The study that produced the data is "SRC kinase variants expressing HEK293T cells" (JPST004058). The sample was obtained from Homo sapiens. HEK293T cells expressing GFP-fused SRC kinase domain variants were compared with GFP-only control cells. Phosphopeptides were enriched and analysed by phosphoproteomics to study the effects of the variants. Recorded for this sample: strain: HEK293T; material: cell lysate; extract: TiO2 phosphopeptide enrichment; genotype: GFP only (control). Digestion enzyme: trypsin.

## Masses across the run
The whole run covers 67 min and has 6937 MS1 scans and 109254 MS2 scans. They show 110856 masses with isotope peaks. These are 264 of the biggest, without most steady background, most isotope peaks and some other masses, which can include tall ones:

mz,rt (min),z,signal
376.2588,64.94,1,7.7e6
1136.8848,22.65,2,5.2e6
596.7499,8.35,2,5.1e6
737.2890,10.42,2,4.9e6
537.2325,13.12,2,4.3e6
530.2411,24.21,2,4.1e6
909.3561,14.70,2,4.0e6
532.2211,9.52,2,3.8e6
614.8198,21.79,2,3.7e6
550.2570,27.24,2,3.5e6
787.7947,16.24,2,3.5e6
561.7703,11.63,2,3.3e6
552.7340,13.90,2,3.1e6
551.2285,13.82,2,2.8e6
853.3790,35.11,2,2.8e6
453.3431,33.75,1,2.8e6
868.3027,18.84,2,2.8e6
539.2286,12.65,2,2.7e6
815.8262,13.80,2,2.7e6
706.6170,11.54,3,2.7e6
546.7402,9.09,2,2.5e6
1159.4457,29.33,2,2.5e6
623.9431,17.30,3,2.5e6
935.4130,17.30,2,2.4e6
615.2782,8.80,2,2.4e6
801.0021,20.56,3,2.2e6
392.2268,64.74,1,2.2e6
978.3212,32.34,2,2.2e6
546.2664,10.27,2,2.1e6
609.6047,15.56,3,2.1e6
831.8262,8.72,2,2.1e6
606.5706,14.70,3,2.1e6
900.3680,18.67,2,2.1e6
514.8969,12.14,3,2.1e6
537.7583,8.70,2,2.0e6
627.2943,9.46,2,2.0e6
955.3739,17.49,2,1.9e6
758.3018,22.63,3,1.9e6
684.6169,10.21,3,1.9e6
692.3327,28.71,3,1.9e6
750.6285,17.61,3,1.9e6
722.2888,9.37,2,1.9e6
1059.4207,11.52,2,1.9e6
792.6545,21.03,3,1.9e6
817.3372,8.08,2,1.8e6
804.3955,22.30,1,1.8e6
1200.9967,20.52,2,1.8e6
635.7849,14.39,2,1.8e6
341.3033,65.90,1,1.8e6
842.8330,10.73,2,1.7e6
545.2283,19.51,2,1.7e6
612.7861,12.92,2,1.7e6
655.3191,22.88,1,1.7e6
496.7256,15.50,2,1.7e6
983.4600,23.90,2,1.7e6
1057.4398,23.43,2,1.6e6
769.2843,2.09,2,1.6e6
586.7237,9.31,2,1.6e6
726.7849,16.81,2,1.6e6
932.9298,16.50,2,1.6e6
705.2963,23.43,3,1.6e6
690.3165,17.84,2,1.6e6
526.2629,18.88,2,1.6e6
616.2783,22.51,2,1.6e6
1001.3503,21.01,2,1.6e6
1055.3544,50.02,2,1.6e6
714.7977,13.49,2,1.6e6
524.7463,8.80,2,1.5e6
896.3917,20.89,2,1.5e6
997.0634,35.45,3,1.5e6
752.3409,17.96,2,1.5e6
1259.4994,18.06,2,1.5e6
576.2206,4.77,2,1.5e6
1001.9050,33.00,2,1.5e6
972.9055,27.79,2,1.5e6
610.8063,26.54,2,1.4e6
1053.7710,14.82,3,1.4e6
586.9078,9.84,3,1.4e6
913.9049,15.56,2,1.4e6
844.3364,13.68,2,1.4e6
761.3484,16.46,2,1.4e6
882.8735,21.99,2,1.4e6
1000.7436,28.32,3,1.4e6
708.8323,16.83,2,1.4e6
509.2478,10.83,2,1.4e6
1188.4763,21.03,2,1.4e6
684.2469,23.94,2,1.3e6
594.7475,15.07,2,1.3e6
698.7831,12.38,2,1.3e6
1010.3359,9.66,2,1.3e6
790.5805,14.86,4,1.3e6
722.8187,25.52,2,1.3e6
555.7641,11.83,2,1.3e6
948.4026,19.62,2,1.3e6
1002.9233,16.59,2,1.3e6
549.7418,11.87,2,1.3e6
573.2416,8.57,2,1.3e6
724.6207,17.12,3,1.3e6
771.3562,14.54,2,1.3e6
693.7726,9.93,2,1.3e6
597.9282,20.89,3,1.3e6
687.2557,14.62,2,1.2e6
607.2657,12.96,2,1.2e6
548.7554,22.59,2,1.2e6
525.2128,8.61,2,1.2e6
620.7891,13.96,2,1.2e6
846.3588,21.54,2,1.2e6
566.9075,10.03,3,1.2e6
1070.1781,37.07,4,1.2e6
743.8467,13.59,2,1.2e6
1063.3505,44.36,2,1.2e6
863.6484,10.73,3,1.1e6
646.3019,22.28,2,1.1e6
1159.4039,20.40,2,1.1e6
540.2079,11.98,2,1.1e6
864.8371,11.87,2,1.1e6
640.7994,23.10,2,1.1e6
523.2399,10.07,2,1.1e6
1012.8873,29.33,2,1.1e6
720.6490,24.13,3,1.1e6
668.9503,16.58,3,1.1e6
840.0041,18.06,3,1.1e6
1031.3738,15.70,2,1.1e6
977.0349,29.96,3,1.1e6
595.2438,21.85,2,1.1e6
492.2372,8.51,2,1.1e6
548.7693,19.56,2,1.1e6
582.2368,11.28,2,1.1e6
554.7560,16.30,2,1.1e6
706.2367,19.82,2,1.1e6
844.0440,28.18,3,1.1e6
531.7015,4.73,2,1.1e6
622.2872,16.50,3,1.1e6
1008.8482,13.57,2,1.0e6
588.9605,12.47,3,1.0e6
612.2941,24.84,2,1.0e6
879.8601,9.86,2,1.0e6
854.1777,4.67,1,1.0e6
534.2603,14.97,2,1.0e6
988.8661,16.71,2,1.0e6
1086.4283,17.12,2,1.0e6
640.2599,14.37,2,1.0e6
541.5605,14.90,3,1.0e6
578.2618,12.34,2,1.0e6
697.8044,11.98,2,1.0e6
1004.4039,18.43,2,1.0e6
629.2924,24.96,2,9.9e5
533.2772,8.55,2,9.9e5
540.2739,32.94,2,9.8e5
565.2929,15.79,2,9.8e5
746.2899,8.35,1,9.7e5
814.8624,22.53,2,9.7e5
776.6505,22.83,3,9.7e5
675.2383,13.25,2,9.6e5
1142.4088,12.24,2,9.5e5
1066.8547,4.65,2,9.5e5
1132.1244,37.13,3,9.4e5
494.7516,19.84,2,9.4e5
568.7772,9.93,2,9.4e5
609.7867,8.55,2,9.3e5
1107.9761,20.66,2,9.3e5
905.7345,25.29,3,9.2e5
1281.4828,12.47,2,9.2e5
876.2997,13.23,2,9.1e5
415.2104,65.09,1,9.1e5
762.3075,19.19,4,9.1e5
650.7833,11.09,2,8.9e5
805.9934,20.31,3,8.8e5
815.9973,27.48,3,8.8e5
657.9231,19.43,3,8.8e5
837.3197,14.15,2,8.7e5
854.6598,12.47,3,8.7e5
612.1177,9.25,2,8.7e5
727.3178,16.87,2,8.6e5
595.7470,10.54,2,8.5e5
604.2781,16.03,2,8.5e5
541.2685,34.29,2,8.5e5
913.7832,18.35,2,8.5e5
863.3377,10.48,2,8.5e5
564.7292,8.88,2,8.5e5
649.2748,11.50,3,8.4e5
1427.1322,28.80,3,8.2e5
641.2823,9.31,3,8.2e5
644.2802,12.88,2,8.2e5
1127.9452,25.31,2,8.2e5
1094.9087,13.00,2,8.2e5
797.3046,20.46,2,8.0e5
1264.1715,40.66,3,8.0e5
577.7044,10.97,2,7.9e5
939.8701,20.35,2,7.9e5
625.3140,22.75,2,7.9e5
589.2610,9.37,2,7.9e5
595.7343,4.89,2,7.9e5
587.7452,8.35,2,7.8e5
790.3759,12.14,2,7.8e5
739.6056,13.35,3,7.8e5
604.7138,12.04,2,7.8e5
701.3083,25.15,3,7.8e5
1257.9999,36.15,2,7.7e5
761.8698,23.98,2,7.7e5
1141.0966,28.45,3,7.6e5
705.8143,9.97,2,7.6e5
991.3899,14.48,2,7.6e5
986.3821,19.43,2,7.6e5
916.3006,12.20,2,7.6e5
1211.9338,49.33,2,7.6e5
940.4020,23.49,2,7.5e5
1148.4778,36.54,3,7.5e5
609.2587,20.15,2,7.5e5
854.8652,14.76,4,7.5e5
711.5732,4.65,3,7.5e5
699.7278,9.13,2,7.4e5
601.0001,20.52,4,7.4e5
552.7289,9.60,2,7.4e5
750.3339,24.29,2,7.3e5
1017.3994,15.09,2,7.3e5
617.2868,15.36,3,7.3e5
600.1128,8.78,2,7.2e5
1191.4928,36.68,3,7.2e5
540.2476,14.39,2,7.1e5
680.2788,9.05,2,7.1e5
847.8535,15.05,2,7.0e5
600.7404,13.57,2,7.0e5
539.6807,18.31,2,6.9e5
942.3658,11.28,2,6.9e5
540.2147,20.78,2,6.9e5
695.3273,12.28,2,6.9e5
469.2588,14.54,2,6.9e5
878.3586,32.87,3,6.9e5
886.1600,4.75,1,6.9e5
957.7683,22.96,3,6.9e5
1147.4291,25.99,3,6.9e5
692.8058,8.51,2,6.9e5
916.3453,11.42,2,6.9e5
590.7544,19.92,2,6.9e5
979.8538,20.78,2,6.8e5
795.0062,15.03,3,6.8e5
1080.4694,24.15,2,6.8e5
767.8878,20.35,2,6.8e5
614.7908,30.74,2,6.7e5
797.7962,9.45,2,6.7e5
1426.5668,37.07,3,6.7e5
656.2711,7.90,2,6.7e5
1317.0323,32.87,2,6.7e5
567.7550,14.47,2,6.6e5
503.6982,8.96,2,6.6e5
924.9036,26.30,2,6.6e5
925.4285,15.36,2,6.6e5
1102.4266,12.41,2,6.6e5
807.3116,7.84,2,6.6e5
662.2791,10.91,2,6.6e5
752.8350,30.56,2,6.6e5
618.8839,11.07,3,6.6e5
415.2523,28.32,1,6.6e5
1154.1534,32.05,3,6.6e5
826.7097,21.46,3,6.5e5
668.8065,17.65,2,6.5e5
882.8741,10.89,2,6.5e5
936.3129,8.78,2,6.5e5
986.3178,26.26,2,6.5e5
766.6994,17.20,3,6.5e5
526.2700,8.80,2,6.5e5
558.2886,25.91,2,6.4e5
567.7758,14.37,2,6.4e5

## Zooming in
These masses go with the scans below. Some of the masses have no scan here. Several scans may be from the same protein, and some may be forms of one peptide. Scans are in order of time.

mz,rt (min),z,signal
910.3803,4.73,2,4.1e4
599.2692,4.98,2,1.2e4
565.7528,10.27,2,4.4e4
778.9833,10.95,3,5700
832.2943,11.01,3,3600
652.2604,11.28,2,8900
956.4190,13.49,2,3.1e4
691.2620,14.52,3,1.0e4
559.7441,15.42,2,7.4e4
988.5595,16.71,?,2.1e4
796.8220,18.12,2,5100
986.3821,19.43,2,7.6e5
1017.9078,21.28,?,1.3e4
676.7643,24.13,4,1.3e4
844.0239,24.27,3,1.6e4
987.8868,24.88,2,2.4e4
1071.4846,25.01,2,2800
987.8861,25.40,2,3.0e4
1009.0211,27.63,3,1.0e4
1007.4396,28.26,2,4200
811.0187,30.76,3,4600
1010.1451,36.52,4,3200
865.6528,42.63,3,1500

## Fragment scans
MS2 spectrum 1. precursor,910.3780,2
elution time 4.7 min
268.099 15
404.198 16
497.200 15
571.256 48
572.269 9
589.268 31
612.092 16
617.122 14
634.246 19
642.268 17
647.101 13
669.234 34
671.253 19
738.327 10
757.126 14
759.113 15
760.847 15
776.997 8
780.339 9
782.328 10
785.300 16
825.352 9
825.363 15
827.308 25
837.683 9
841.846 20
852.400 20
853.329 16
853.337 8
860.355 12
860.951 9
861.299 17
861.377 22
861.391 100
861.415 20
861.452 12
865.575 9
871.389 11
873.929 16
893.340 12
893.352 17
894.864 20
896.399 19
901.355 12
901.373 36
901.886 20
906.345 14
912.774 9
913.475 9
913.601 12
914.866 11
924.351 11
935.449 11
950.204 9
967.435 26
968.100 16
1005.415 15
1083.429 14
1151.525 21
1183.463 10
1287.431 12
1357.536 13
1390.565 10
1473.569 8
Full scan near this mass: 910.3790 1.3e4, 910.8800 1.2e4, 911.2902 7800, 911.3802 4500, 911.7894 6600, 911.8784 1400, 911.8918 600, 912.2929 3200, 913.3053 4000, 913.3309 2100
Matches:
- SSGRNS[+79.9663]PSAASTSSNDSK	0.70
- SS[+79.9663]GRNSPSAASTSSNDSK	0.10
- S[+79.9663]SGRNSPSAASTSSNDSK	0.10
Too few site-determining ions to place the modification firmly.
Marked peaks for the leading candidate:
861.39 parent-98^2+
571.26 b6-98
901.37 parent-18^2+
669.23 b6
967.44 y10
1151.53 y12
896.40 y9
785.30 b16-17^2+
853.33 b8
825.36 y8
906.35 b9-18
1357.54 b14
924.35 b9
738.33 y7
1183.46 b12

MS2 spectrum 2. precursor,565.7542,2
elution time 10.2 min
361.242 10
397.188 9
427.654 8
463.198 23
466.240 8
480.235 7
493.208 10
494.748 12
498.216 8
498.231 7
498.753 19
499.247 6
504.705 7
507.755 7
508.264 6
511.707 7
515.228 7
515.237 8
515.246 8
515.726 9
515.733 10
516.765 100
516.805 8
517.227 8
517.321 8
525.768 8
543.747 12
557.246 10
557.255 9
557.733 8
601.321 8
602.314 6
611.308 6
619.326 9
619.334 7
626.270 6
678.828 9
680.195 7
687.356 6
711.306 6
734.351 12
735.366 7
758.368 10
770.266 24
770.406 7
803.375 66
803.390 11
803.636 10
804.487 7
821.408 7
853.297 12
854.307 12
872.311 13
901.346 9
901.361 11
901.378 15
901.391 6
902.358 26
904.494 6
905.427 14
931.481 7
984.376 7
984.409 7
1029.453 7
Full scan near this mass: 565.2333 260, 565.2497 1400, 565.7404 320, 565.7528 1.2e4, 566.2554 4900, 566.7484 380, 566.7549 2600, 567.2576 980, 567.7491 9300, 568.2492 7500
Matches:
- TKS[+79.9663]DEETLK	0.99
Marked peaks:
516.77 parent-98^2+
803.38 y7-98
770.27 b6
734.35 y6
854.31 b7-18 isotope
853.30 b7-18
901.36 y7
557.25 parent-17^2+
361.24 y3
619.33 y5
466.24 y8-98^2+
601.32 y5-18
984.38 b8
931.48 y8-98
1029.45 y8
515.23 y8^2+
602.31 y5-17

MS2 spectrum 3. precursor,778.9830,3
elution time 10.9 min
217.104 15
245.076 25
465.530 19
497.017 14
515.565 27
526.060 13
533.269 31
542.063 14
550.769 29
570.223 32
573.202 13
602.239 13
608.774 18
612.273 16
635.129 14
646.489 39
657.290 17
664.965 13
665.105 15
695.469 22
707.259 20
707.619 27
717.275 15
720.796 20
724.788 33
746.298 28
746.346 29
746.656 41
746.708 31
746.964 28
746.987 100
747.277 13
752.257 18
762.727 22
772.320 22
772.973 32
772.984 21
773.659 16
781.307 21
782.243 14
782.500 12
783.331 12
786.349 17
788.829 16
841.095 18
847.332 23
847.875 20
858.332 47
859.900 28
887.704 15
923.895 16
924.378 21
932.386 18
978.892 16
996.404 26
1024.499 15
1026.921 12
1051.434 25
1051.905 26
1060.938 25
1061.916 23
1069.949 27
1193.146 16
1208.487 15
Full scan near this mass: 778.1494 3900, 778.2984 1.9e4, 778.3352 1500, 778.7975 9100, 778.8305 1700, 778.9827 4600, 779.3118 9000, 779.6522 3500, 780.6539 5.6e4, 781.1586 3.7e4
Matches:
- VDEEATEKKSDGAC[+57.0215]DS[+79.9663]PSSDK	0.35
- VDEEATEKKS[+79.9663]DGAC[+57.0215]DSPSSDK	0.25
Too few site-determining ions to place the modification firmly.
Marked peaks for the leading candidate:
772.97 parent-18^3+
550.77 b10-17^2+
707.62 y19^3+
996.40 y18^2+
1051.91 y19-18^2+
1060.94 y19^2+
772.32 y14-18^2+
781.31 y14^2+
717.28 y13^2+

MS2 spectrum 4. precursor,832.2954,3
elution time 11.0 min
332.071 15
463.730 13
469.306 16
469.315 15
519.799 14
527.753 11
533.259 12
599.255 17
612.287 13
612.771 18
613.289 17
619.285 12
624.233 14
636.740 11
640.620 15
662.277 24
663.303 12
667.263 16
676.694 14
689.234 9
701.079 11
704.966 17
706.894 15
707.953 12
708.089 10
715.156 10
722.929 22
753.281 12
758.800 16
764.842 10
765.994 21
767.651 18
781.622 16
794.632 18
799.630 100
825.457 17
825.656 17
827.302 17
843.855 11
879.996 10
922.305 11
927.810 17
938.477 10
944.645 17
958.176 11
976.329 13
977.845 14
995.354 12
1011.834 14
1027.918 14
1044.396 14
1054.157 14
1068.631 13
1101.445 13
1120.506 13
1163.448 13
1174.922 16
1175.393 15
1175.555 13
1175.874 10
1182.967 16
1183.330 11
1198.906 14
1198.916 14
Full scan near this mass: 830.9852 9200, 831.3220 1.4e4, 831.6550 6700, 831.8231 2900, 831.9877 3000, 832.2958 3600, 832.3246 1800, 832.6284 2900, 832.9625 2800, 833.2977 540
Matches:
- VDEEAT[+79.9663]EKKS[+79.9663]DGAC[+57.0215]DS[+79.9663]PSSDK	0.10
- VDEEATEKKS[+79.9663]DGAC[+57.0215]DS[+79.9663]PS[+79.9663]SDK	0.10
- VDEEATEKKS[+79.9663]DGAC[+57.0215]DS[+79.9663]PSS[+79.9663]DK	0.05
Too few site-determining ions to place the modification firmly.
Marked peaks for the leading candidate:
799.63 parent-98^3+
1011.83 y17^2+
976.33 y16^2+
533.26 y5

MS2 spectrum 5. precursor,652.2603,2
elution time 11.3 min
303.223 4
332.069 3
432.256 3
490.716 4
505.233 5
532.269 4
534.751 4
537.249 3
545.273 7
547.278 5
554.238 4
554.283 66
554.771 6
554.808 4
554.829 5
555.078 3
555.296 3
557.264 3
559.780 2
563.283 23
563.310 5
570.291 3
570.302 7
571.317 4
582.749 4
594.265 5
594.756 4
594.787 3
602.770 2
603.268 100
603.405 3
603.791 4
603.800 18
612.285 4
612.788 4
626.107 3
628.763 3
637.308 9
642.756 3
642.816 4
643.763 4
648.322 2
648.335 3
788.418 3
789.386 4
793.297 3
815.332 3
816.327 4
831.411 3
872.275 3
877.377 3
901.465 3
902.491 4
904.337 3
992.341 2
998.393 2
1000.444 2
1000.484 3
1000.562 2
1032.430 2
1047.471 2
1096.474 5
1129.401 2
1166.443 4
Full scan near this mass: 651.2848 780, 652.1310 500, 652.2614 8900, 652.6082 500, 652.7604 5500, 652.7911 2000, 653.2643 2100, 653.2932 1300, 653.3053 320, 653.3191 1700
Matches:
- HS[+79.9663]LAS[+79.9663]TDEKR	0.98
Marked peaks:
603.27 parent-98^2+
547.28 y4
1166.44 y9
815.33 y6
901.47 y8-98
432.26 y3
648.34 y5
872.28 b7
1129.40 b9

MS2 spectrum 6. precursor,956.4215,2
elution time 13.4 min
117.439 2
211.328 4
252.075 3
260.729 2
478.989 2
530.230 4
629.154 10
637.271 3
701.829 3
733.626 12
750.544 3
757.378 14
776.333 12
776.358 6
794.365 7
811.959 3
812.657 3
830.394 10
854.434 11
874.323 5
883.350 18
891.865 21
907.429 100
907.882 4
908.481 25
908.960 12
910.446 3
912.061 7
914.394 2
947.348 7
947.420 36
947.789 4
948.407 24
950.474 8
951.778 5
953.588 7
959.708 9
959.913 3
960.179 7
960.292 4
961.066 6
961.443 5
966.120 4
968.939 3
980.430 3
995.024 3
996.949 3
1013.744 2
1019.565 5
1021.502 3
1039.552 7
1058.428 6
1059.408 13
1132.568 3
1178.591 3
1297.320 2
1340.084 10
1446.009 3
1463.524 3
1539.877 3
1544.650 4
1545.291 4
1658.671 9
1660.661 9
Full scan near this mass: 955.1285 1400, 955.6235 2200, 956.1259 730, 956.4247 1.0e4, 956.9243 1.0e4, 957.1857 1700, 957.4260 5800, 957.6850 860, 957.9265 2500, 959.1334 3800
Matches:
- RPDHSGGS[+79.9663]PSPPTSEPAR	0.40
- RPDHS[+79.9663]GGSPSPPTSEPAR	0.10
- RPDHSGGSPS[+79.9663]PPTSEPAR	0.10
Too few site-determining ions to place the modification firmly.
Marked peaks for the leading candidate:
907.43 parent-98^2+
947.42 parent-18^2+
757.38 y7
776.33 b8-98
854.43 y8
1658.67 y16
874.32 b8
1021.50 y10-17

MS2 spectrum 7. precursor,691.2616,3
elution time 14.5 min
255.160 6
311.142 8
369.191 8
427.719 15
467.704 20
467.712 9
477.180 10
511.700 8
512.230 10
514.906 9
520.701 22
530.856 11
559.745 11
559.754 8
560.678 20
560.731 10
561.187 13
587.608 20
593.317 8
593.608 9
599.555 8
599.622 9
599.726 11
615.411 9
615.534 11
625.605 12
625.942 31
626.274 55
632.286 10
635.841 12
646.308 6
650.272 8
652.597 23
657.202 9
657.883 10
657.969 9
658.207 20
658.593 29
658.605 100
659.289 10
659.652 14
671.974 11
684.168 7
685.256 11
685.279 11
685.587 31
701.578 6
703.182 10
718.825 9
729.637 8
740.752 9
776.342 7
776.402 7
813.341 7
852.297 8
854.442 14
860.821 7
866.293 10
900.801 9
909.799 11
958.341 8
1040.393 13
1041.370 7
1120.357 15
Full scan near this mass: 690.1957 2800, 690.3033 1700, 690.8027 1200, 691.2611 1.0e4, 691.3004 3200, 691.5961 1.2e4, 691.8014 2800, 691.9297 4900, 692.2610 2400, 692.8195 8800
Matches:
- RPDHSGGS[+79.9663]PS[+79.9663]PPTS[+79.9663]EPAR	0.20
- RPDHS[+79.9663]GGS[+79.9663]PS[+79.9663]PPTSEPAR	0.20
- RPDHSGGS[+79.9663]PS[+79.9663]PPT[+79.9663]SEPAR	0.15
- RPDHS[+79.9663]GGSPS[+79.9663]PPTS[+79.9663]EPAR	0.05
Too few site-determining ions to place the modification firmly.
Marked peaks for the leading candidate:
658.61 parent-98^3+
685.59 parent-17^3+
520.70 b10-98^2+
467.70 y8^2+
560.68 b10-18^2+
1120.36 b10-18
561.19 b10-17^2+
1040.39 b10-98
685.26 parent-18^3+
909.80 y16^2+
599.73 y10^2+
632.29 b6-18
477.18 b9-18^2+
900.80 y16-18^2+
958.34 y17^2+
852.30 y15^2+
369.19 b3
860.82 y16-98^2+
776.34 b8-98

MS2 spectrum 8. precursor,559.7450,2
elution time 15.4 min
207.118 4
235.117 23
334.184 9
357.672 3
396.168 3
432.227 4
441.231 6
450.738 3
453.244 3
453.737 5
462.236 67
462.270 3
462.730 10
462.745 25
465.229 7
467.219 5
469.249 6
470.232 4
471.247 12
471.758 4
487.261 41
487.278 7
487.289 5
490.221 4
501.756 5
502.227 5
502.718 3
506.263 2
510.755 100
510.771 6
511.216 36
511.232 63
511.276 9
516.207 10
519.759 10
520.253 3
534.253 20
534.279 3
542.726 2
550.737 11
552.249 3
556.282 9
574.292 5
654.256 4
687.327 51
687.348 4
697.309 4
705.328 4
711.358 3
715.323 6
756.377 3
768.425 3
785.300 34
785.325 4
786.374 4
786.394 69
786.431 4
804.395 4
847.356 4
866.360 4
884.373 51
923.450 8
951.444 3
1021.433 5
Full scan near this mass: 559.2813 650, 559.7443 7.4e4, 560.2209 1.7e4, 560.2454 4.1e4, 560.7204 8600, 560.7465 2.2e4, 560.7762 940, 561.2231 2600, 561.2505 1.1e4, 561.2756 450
Matches:
- PHVMS[+79.9663]PTNR	0.99
Marked peaks:
510.76 parent-98^2+
786.39 y7-98
462.24 y8-98^2+
884.37 y7
687.33 y6-98
487.26 y4
511.22 y8^2+
785.30 y6
235.12 b2
534.25 b5-98
550.74 parent-18^2+
556.28 y5-98
334.18 b3
923.45 y8-98
465.23 b4
469.25 y4-18
1021.43 y8
866.36 y7-18
470.23 y4-17
654.26 y5

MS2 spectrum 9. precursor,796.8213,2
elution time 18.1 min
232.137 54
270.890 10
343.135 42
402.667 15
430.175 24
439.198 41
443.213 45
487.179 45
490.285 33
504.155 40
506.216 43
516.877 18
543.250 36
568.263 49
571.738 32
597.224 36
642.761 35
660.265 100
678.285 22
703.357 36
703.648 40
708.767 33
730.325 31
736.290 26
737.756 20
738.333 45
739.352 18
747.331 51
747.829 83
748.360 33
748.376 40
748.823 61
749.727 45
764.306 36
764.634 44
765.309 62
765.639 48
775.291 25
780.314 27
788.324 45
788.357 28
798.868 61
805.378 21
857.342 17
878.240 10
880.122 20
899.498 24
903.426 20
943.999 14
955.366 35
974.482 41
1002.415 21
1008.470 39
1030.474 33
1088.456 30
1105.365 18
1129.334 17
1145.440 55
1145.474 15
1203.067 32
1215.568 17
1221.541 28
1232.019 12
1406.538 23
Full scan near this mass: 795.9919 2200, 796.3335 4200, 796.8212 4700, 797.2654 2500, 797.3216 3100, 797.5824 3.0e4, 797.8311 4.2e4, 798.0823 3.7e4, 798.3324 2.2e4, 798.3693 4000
Matches:
- WSSSGSGSGSGSGS[+79.9663]LGR	0.40
- WSSSGSGSGSGS[+79.9663]GSLGR	0.35
- WSSSGSGSGS[+79.9663]GSGSLGR	0.15
Too few site-determining ions to place the modification firmly.
Marked peaks for the leading candidate:
660.27 y15^2+
747.83 parent-98^2+
232.14 y2
343.14 b3-18
1088.46 y12
1221.54 y15-98
736.29 b8
775.29 b9-18
430.18 b4-18
1406.54 y16
903.43 y11-98
857.34 y9
1145.47 y13

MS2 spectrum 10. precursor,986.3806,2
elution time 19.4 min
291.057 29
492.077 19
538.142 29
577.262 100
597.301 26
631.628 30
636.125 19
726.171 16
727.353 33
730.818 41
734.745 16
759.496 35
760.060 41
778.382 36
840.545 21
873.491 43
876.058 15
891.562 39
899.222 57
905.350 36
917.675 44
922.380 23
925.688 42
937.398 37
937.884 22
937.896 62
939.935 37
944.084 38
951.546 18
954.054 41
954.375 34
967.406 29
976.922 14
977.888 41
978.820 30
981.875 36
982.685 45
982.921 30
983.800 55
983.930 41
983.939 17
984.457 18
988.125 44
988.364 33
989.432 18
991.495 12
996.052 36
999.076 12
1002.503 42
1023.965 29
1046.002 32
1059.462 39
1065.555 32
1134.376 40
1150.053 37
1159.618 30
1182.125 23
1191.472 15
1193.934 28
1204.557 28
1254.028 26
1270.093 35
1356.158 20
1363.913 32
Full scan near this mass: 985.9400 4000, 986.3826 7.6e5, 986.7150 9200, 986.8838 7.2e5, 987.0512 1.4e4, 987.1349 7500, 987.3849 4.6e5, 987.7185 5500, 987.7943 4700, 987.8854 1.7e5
Matches:
- YGLQDS[+79.9663]DEEEEEHPSK	0.35
- YGLQDSDEEEEEHPS[+79.9663]K	0.20
Too few site-determining ions to place the modification firmly.
Marked peaks for the leading candidate:
577.26 b5
937.90 parent-98^2+ isotope
937.40 parent-98^2+
967.41 y8-17
597.30 y5

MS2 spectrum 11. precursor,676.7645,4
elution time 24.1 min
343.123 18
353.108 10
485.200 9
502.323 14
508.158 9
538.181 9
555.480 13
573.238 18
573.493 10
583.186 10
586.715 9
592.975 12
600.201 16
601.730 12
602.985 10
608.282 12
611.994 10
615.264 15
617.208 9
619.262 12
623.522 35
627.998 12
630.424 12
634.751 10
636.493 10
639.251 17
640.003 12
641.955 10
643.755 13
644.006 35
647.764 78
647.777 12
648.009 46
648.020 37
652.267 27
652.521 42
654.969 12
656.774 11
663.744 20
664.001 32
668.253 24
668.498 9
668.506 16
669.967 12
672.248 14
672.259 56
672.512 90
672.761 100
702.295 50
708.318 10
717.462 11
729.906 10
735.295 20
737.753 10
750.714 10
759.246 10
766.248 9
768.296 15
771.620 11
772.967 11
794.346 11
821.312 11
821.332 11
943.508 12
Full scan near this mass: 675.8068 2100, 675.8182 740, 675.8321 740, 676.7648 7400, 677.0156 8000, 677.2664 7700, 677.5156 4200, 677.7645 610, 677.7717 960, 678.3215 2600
Matches: unknown

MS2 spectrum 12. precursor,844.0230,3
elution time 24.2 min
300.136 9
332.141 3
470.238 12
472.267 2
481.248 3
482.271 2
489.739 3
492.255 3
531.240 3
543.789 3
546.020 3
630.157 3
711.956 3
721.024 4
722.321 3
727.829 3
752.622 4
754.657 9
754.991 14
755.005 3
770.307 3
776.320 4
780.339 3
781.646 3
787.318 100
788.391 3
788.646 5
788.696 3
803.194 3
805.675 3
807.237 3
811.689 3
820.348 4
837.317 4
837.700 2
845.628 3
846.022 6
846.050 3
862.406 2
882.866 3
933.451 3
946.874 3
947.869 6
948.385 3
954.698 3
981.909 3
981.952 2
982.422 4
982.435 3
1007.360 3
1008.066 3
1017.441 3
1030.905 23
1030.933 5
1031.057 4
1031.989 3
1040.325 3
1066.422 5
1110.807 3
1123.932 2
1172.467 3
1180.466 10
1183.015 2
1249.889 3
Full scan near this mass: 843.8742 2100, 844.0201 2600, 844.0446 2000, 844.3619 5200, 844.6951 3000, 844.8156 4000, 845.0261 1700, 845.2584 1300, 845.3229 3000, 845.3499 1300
Matches:
- AVPMAPAPASPGSSNDSS[+79.9663]ARS[+79.9663]QER	0.15
- AVPMAPAPASPGSSNDS[+79.9663]SARS[+79.9663]QER	0.15
- AVPMAPAPASPGSSNDS[+79.9663]S[+79.9663]ARSQER	0.10
- AVPMAPAPASPGS[+79.9663]SNDSSARS[+79.9663]QER	0.10
Too few site-determining ions to place the modification firmly.
Marked peaks for the leading candidate:
787.32 y22^3+
1030.91 y19^2+
470.24 b5
1180.47 y22^2+
1066.42 y20^2+
770.31 y14-98^2+
981.91 y19-98^2+
1017.44 y20-98^2+

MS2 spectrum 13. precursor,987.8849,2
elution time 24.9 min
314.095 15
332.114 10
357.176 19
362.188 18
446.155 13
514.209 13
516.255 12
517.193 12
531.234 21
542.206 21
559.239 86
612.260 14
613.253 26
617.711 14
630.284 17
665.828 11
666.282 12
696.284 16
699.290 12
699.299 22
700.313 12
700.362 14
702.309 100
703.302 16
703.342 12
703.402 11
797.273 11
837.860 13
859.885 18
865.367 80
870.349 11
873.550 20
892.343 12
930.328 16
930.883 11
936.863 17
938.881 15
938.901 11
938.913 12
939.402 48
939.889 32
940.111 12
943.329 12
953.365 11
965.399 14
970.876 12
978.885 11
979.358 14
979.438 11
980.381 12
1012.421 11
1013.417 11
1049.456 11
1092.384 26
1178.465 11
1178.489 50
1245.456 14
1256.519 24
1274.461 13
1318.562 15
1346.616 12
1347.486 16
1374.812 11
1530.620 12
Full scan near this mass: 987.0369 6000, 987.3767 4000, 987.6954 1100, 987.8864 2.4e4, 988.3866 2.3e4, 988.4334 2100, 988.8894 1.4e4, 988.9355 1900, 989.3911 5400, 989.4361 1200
Matches:
- DSENLASPS[+79.9663]EYPEN[+0.9840]GER	0.60
Marked peaks:
702.31 y6
559.24 b5
865.37 y7
613.25 b6-17
1092.38 b10-18
542.21 b5-17
630.28 b6
314.10 b3-18
1318.56 y12-98
979.36 parent-17^2+
612.26 b6-18
837.86 y15-98^2+
446.16 b4
699.29 b7-18
978.89 parent-18^2+
1013.42 b10-98 isotope
938.90 parent-98^2+
1012.42 b10-98
332.11 b3

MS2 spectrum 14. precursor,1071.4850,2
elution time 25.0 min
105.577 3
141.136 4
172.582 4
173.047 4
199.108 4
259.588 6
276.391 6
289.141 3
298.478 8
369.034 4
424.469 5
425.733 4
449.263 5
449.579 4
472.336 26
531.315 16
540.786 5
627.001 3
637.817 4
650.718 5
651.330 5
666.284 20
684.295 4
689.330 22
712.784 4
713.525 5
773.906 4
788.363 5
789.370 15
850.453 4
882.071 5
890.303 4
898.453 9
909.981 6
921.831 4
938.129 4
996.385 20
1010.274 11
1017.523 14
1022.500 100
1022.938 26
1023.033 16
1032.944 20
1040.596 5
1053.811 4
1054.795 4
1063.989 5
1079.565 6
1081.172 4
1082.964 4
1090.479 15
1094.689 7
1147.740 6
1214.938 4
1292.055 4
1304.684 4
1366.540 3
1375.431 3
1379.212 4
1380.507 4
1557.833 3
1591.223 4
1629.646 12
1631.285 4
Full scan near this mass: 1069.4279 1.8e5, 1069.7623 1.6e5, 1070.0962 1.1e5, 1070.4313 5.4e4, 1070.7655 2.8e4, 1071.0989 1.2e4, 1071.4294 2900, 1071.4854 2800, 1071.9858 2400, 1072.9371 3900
Matches:
- KELS[+79.9663]QNTDESGLNDEAIAK	0.35
- KELSQNT[+79.9663]DESGLNDEAIAK	0.20
Too few site-determining ions to place the modification firmly.
Marked peaks for the leading candidate:
1022.50 parent-98^2+
666.28 b5
996.39 b8
531.32 y5
1017.52 y10

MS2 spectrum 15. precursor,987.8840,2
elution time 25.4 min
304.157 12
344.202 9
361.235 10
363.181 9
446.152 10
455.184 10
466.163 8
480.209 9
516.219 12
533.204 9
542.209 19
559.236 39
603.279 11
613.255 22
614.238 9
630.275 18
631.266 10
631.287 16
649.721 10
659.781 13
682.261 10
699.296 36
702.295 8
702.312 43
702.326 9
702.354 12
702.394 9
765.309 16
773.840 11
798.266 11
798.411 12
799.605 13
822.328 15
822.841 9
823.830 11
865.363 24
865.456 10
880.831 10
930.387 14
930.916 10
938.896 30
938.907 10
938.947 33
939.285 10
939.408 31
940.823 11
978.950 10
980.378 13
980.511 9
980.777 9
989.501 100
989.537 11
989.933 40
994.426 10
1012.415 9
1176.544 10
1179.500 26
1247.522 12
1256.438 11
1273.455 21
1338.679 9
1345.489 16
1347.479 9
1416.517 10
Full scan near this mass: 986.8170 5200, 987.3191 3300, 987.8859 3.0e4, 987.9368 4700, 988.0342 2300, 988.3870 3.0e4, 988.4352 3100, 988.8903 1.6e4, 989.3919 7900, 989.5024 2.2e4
Matches:
- DSENLASPS[+79.9663]EYPEN[+0.9840]GER	0.65
Marked peaks:
702.31 y6
559.24 b5
699.30 b7-18
938.90 parent-98^2+
865.36 y7
613.26 b6-17
1273.46 b11
542.21 b5-17
630.28 b6
765.31 y13^2+
1345.49 y11
822.33 y14^2+
930.39 y16^2+
659.78 y12-98^2+
1247.52 y11-98
304.16 y2
1256.44 b11-17
994.43 y8
1416.52 y12
446.15 b4
1012.42 b10-98

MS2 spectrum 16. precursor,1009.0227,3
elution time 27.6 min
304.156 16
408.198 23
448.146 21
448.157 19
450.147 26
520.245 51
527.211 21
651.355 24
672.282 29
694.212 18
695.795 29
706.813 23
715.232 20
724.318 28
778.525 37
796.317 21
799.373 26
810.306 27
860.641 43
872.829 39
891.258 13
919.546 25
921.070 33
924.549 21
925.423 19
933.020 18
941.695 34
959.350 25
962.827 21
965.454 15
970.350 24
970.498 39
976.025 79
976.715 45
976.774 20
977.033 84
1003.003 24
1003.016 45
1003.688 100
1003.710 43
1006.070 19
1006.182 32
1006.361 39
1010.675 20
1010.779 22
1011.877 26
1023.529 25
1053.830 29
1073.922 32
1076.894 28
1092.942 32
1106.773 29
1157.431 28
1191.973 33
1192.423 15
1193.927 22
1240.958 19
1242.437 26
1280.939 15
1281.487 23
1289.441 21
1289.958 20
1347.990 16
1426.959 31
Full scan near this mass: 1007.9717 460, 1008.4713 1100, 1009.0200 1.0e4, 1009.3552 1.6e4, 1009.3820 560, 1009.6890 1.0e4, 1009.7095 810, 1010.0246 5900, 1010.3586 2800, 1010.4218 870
Matches:
- EGM[+15.9949]NPS[+79.9663]YDEYADS[+79.9663]DEDQHDAYLER	0.25
- EGM[+15.9949]NPSY[+79.9663]DEYADS[+79.9663]DEDQHDAYLER	0.10
- EGM[+15.9949]NPS[+79.9663]YDEY[+79.9663]ADSDEDQHDAYLER	0.05
- EGM[+15.9949]NPSYDEY[+79.9663]ADS[+79.9663]DEDQHDAYLER	0.05
Too few site-determining ions to place the modification firmly.
Marked peaks for the leading candidate:
1003.02 parent-18^3+
695.80 y11^2+
1157.43 y18^2+
651.36 y5
448.15 b4
1289.44 y20^2+
304.16 y2
1280.94 y20-17^2+

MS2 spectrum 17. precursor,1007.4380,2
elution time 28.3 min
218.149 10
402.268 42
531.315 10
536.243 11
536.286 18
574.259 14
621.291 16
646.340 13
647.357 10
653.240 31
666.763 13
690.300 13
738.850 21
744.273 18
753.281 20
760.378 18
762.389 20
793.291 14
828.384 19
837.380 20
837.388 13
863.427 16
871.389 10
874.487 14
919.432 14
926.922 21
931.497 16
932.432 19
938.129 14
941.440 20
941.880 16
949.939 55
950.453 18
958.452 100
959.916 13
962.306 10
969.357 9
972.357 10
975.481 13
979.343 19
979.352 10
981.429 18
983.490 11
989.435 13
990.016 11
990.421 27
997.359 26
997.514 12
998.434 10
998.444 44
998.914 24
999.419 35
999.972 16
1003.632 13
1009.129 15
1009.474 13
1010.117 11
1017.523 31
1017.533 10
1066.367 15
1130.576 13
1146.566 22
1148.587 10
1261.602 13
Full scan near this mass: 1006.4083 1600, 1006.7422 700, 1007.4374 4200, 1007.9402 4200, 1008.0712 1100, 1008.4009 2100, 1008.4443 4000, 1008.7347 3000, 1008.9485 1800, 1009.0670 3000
Matches:
- ELS[+79.9663]QNTDESGLNDEAIAK	0.75
- ELSQNT[+79.9663]DESGLNDEAIAK	0.25
Too few site-determining ions to place the modification firmly.
Marked peaks for the leading candidate:
958.45 parent-98^2+
402.27 y4
999.42 parent-17^2+ isotope
1017.52 y10
997.36 b8
998.91 parent-17^2+
1146.57 y11
738.85 y14^2+
753.28 b6
979.34 b8-18
760.38 y7
1066.37 b9-18
837.39 y16-98^2+
646.34 y6
1261.60 y12
531.32 y5
218.15 y2
998.43 parent-18^2+
969.36 a8

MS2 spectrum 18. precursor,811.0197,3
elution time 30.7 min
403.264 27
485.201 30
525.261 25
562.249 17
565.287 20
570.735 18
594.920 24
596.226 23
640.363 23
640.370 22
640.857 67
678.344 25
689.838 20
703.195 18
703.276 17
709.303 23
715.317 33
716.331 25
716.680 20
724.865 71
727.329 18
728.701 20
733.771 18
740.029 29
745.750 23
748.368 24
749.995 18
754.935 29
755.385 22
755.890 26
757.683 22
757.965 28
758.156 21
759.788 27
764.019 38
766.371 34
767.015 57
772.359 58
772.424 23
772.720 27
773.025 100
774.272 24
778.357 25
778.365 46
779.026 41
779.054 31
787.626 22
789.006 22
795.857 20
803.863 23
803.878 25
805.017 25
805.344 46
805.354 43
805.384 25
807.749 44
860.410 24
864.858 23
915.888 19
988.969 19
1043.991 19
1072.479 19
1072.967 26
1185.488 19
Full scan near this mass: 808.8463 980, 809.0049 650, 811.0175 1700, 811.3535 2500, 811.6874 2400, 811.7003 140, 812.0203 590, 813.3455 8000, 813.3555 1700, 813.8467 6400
Matches:
- ADTS[+79.9663]QEIC[+57.0215]S[+79.9663]PRLPISASHSSK	0.60
- ADTS[+79.9663]QEIC[+57.0215]SPRLPISAS[+79.9663]HSSK	0.05
- ADT[+79.9663]SQEIC[+57.0215]S[+79.9663]PRLPISASHSSK	0.05
- ADTS[+79.9663]QEIC[+57.0215]SPRLPIS[+79.9663]ASHSSK	0.05
Too few site-determining ions to place the modification firmly.
Marked peaks for the leading candidate:
805.34 parent-17^3+
805.35 parent-18^3+ isotope
715.32 y18^3+
485.20 b5-98
759.79 b12^2+
803.88 y14^2+
778.36 parent-98^3+
805.02 parent-18^3+
860.41 y15^2+
864.86 b14^2+
640.36 y12^2+
988.97 y17^2+
1072.48 y18^2+
727.33 b7-98

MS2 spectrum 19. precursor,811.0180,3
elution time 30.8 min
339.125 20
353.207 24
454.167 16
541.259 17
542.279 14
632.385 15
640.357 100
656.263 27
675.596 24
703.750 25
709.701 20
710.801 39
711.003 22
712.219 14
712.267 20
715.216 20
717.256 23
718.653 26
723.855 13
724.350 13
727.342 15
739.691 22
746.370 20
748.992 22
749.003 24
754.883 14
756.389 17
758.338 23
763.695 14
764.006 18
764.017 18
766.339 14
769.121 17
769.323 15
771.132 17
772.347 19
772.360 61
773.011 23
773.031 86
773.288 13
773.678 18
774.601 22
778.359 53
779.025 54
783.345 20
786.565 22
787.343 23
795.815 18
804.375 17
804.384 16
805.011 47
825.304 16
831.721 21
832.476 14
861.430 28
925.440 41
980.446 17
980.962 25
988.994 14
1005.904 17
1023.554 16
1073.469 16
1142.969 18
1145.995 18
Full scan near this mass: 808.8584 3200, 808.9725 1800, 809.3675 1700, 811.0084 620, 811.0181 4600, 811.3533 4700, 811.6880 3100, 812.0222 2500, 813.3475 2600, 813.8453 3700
Matches:
- ADTS[+79.9663]QEIC[+57.0215]S[+79.9663]PRLPISASHSSK	0.60
- ADT[+79.9663]SQEIC[+57.0215]S[+79.9663]PRLPISASHSSK	0.20
Too few site-determining ions to place the modification firmly.
Marked peaks for the leading candidate:
640.36 y12^2+
778.36 parent-98^3+
805.01 parent-18^3+
710.80 b12-98^2+
787.34 y20^3+
748.99 y19^3+
1142.97 b20^2+
980.45 y17-17^2+
825.30 b7
712.22 b6
754.88 y14-98^2+
723.86 y13^2+

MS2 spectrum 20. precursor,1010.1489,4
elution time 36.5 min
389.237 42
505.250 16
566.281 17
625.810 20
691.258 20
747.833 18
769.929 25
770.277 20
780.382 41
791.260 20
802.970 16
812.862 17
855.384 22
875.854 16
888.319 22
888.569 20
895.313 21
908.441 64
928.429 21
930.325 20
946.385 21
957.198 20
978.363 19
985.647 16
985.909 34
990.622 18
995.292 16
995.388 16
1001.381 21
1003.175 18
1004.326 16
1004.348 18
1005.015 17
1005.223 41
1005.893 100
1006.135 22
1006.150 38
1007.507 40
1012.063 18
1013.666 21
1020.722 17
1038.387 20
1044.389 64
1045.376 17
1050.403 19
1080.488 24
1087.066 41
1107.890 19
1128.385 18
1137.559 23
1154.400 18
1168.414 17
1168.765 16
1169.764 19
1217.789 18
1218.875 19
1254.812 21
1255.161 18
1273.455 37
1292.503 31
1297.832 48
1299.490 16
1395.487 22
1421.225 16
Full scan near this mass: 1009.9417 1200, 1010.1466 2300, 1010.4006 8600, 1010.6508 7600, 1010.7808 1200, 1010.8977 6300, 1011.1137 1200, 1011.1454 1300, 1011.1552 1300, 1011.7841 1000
Matches:
- RSDVQEES[+79.9663]EGSDTDDNKDS[+79.9663]AAFEDNEVQDEFLEK	0.25
- RSDVQEESEGS[+79.9663]DTDDNKDS[+79.9663]AAFEDNEVQDEFLEK	0.15
- RSDVQEES[+79.9663]EGS[+79.9663]DTDDNKDSAAFEDNEVQDEFLEK	0.15
- RS[+79.9663]DVQEES[+79.9663]EGSDTDDNKDSAAFEDNEVQDEFLEK	0.10
Too few site-determining ions to place the modification firmly.
Marked peaks for the leading candidate:
1005.89 parent-17^4+
1044.39 b18^2+
908.44 y7
1297.83 b33^3+
389.24 y3
780.38 y6
1007.51 y8
1006.15 parent-17^4+ isotope
1006.14 parent-17^4+ isotope
1254.81 b32^3+
625.81 y10^2+
691.26 b12-18^2+
978.36 b17-17^2+
747.83 y12^2+
1154.40 b20-18^2+
812.86 y13-17^2+
985.65 parent-98^4+
995.39 b18-98^2+

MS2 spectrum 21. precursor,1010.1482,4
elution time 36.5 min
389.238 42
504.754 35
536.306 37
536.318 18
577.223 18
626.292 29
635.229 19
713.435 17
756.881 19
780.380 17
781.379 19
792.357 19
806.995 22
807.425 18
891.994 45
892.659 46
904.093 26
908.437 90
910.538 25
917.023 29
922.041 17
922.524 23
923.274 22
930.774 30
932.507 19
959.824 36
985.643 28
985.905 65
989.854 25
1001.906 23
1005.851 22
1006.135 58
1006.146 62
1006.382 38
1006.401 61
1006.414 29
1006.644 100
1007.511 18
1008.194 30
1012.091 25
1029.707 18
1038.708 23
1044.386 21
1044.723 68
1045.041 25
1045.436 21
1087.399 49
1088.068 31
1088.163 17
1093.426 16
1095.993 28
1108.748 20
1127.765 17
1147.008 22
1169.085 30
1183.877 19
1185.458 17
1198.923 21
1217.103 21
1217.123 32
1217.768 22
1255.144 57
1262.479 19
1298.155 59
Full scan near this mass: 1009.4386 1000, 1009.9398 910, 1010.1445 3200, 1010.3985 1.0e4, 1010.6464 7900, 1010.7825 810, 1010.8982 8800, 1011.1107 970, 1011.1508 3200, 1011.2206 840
Matches:
- RSDVQEES[+79.9663]EGSDTDDNKDS[+79.9663]AAFEDNEVQDEFLEK	0.20
- RSDVQEESEGS[+79.9663]DTDDNKDS[+79.9663]AAFEDNEVQDEFLEK	0.10
- RSDVQEES[+79.9663]EGS[+79.9663]DTDDNKDSAAFEDNEVQDEFLEK	0.10
- RS[+79.9663]DVQEES[+79.9663]EGSDTDDNKDSAAFEDNEVQDEFLEK	0.05
Too few site-determining ions to place the modification firmly.
Marked peaks for the leading candidate:
908.44 y7
389.24 y3
536.31 y4
1217.12 b31^3+
985.64 parent-98^4+
1198.92 b21^2+
1044.39 b18^2+
1007.51 y8
780.38 y6

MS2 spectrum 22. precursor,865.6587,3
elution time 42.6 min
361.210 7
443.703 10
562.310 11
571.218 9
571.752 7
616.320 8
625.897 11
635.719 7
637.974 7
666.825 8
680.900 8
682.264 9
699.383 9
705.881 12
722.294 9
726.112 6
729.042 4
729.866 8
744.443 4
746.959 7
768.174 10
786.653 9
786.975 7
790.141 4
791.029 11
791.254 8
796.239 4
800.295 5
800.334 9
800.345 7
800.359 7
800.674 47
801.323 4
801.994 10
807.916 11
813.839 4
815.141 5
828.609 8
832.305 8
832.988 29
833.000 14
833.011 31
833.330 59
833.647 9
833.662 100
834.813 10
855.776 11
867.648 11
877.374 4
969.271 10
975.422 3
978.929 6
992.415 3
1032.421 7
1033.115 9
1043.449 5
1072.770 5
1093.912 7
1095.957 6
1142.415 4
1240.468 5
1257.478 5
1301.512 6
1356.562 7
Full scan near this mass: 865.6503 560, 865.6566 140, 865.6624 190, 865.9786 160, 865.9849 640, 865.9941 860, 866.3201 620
Matches: unassigned

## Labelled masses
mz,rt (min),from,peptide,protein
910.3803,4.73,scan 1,SSGRNS[+79.9663]PSAASTSSNDSK (site uncertain),RERE
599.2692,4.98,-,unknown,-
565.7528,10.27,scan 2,TKS[+79.9663]DEETLK,RFC1
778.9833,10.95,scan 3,VDEEATEKKSDGAC[+57.0215]DS[+79.9663]PSSDK (only a guess),"BAZ1B, if the peptide is right"
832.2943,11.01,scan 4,VDEEAT[+79.9663]EKKS[+79.9663]DGAC[+57.0215]DS[+79.9663]PSSDK (only a guess),"BAZ1B, if the peptide is right"
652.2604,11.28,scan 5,HS[+79.9663]LAS[+79.9663]TDEKR,LRP1
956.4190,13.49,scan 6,RPDHSGGS[+79.9663]PSPPTSEPAR (only a guess),"SNIP1, if the peptide is right"
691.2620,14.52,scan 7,RPDHSGGS[+79.9663]PS[+79.9663]PPTS[+79.9663]EPAR (only a guess),"SNIP1, if the peptide is right"
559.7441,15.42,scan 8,PHVMS[+79.9663]PTNR,RERE
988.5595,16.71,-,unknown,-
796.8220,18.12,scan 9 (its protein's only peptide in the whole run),WSSSGSGSGSGSGS[+79.9663]LGR (site uncertain),ZDHHC18 (rests on one peptide)
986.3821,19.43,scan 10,YGLQDS[+79.9663]DEEEEEHPSK (only a guess),"NUP98, if the peptide is right"
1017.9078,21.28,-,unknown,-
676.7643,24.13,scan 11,unknown,-
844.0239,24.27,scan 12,AVPMAPAPASPGSSNDSS[+79.9663]ARS[+79.9663]QER (only a guess),"MAP1S, if the peptide is right"
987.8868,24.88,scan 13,DSENLASPS[+79.9663]EYPEN[+0.9840]GER (uncertain),"NUP98, if the peptide is right"
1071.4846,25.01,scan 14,KELS[+79.9663]QNTDESGLNDEAIAK (only a guess),"RFC1, if the peptide is right"
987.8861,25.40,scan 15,DSENLASPS[+79.9663]EYPEN[+0.9840]GER (uncertain),"NUP98, if the peptide is right"
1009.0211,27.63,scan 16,EGM[+15.9949]NPS[+79.9663]YDEYADS[+79.9663]DEDQHDAYLER (only a guess),"SSRP1, if the peptide is right"
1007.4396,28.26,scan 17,ELS[+79.9663]QNTDESGLNDEAIAK (site uncertain),RFC1
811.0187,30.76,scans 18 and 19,ADTS[+79.9663]QEIC[+57.0215]S[+79.9663]PRLPISASHSSK (uncertain),"NUP98, if the peptide is right"
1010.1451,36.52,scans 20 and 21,RSDVQEES[+79.9663]EGSDTDDNKDS[+79.9663]AAFEDNEVQDEFLEK (only a guess),"BAZ1B, if the peptide is right"
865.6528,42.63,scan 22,unknown,-

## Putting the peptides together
- Scans 1 and 8: 2 peptides of Arginine-glutamic acid dipeptide repeats protein (RERE, Q9P2R6). These scans cover residues 608-625 and 1262-1270 of its 1566 residues.
- Scans 2 and 17: 2 peptides of Replication factor C subunit 1 (RFC1, P35251). These scans cover residues 27-35 and 188-205 of its 1148 residues. Scan 14 may belong here too.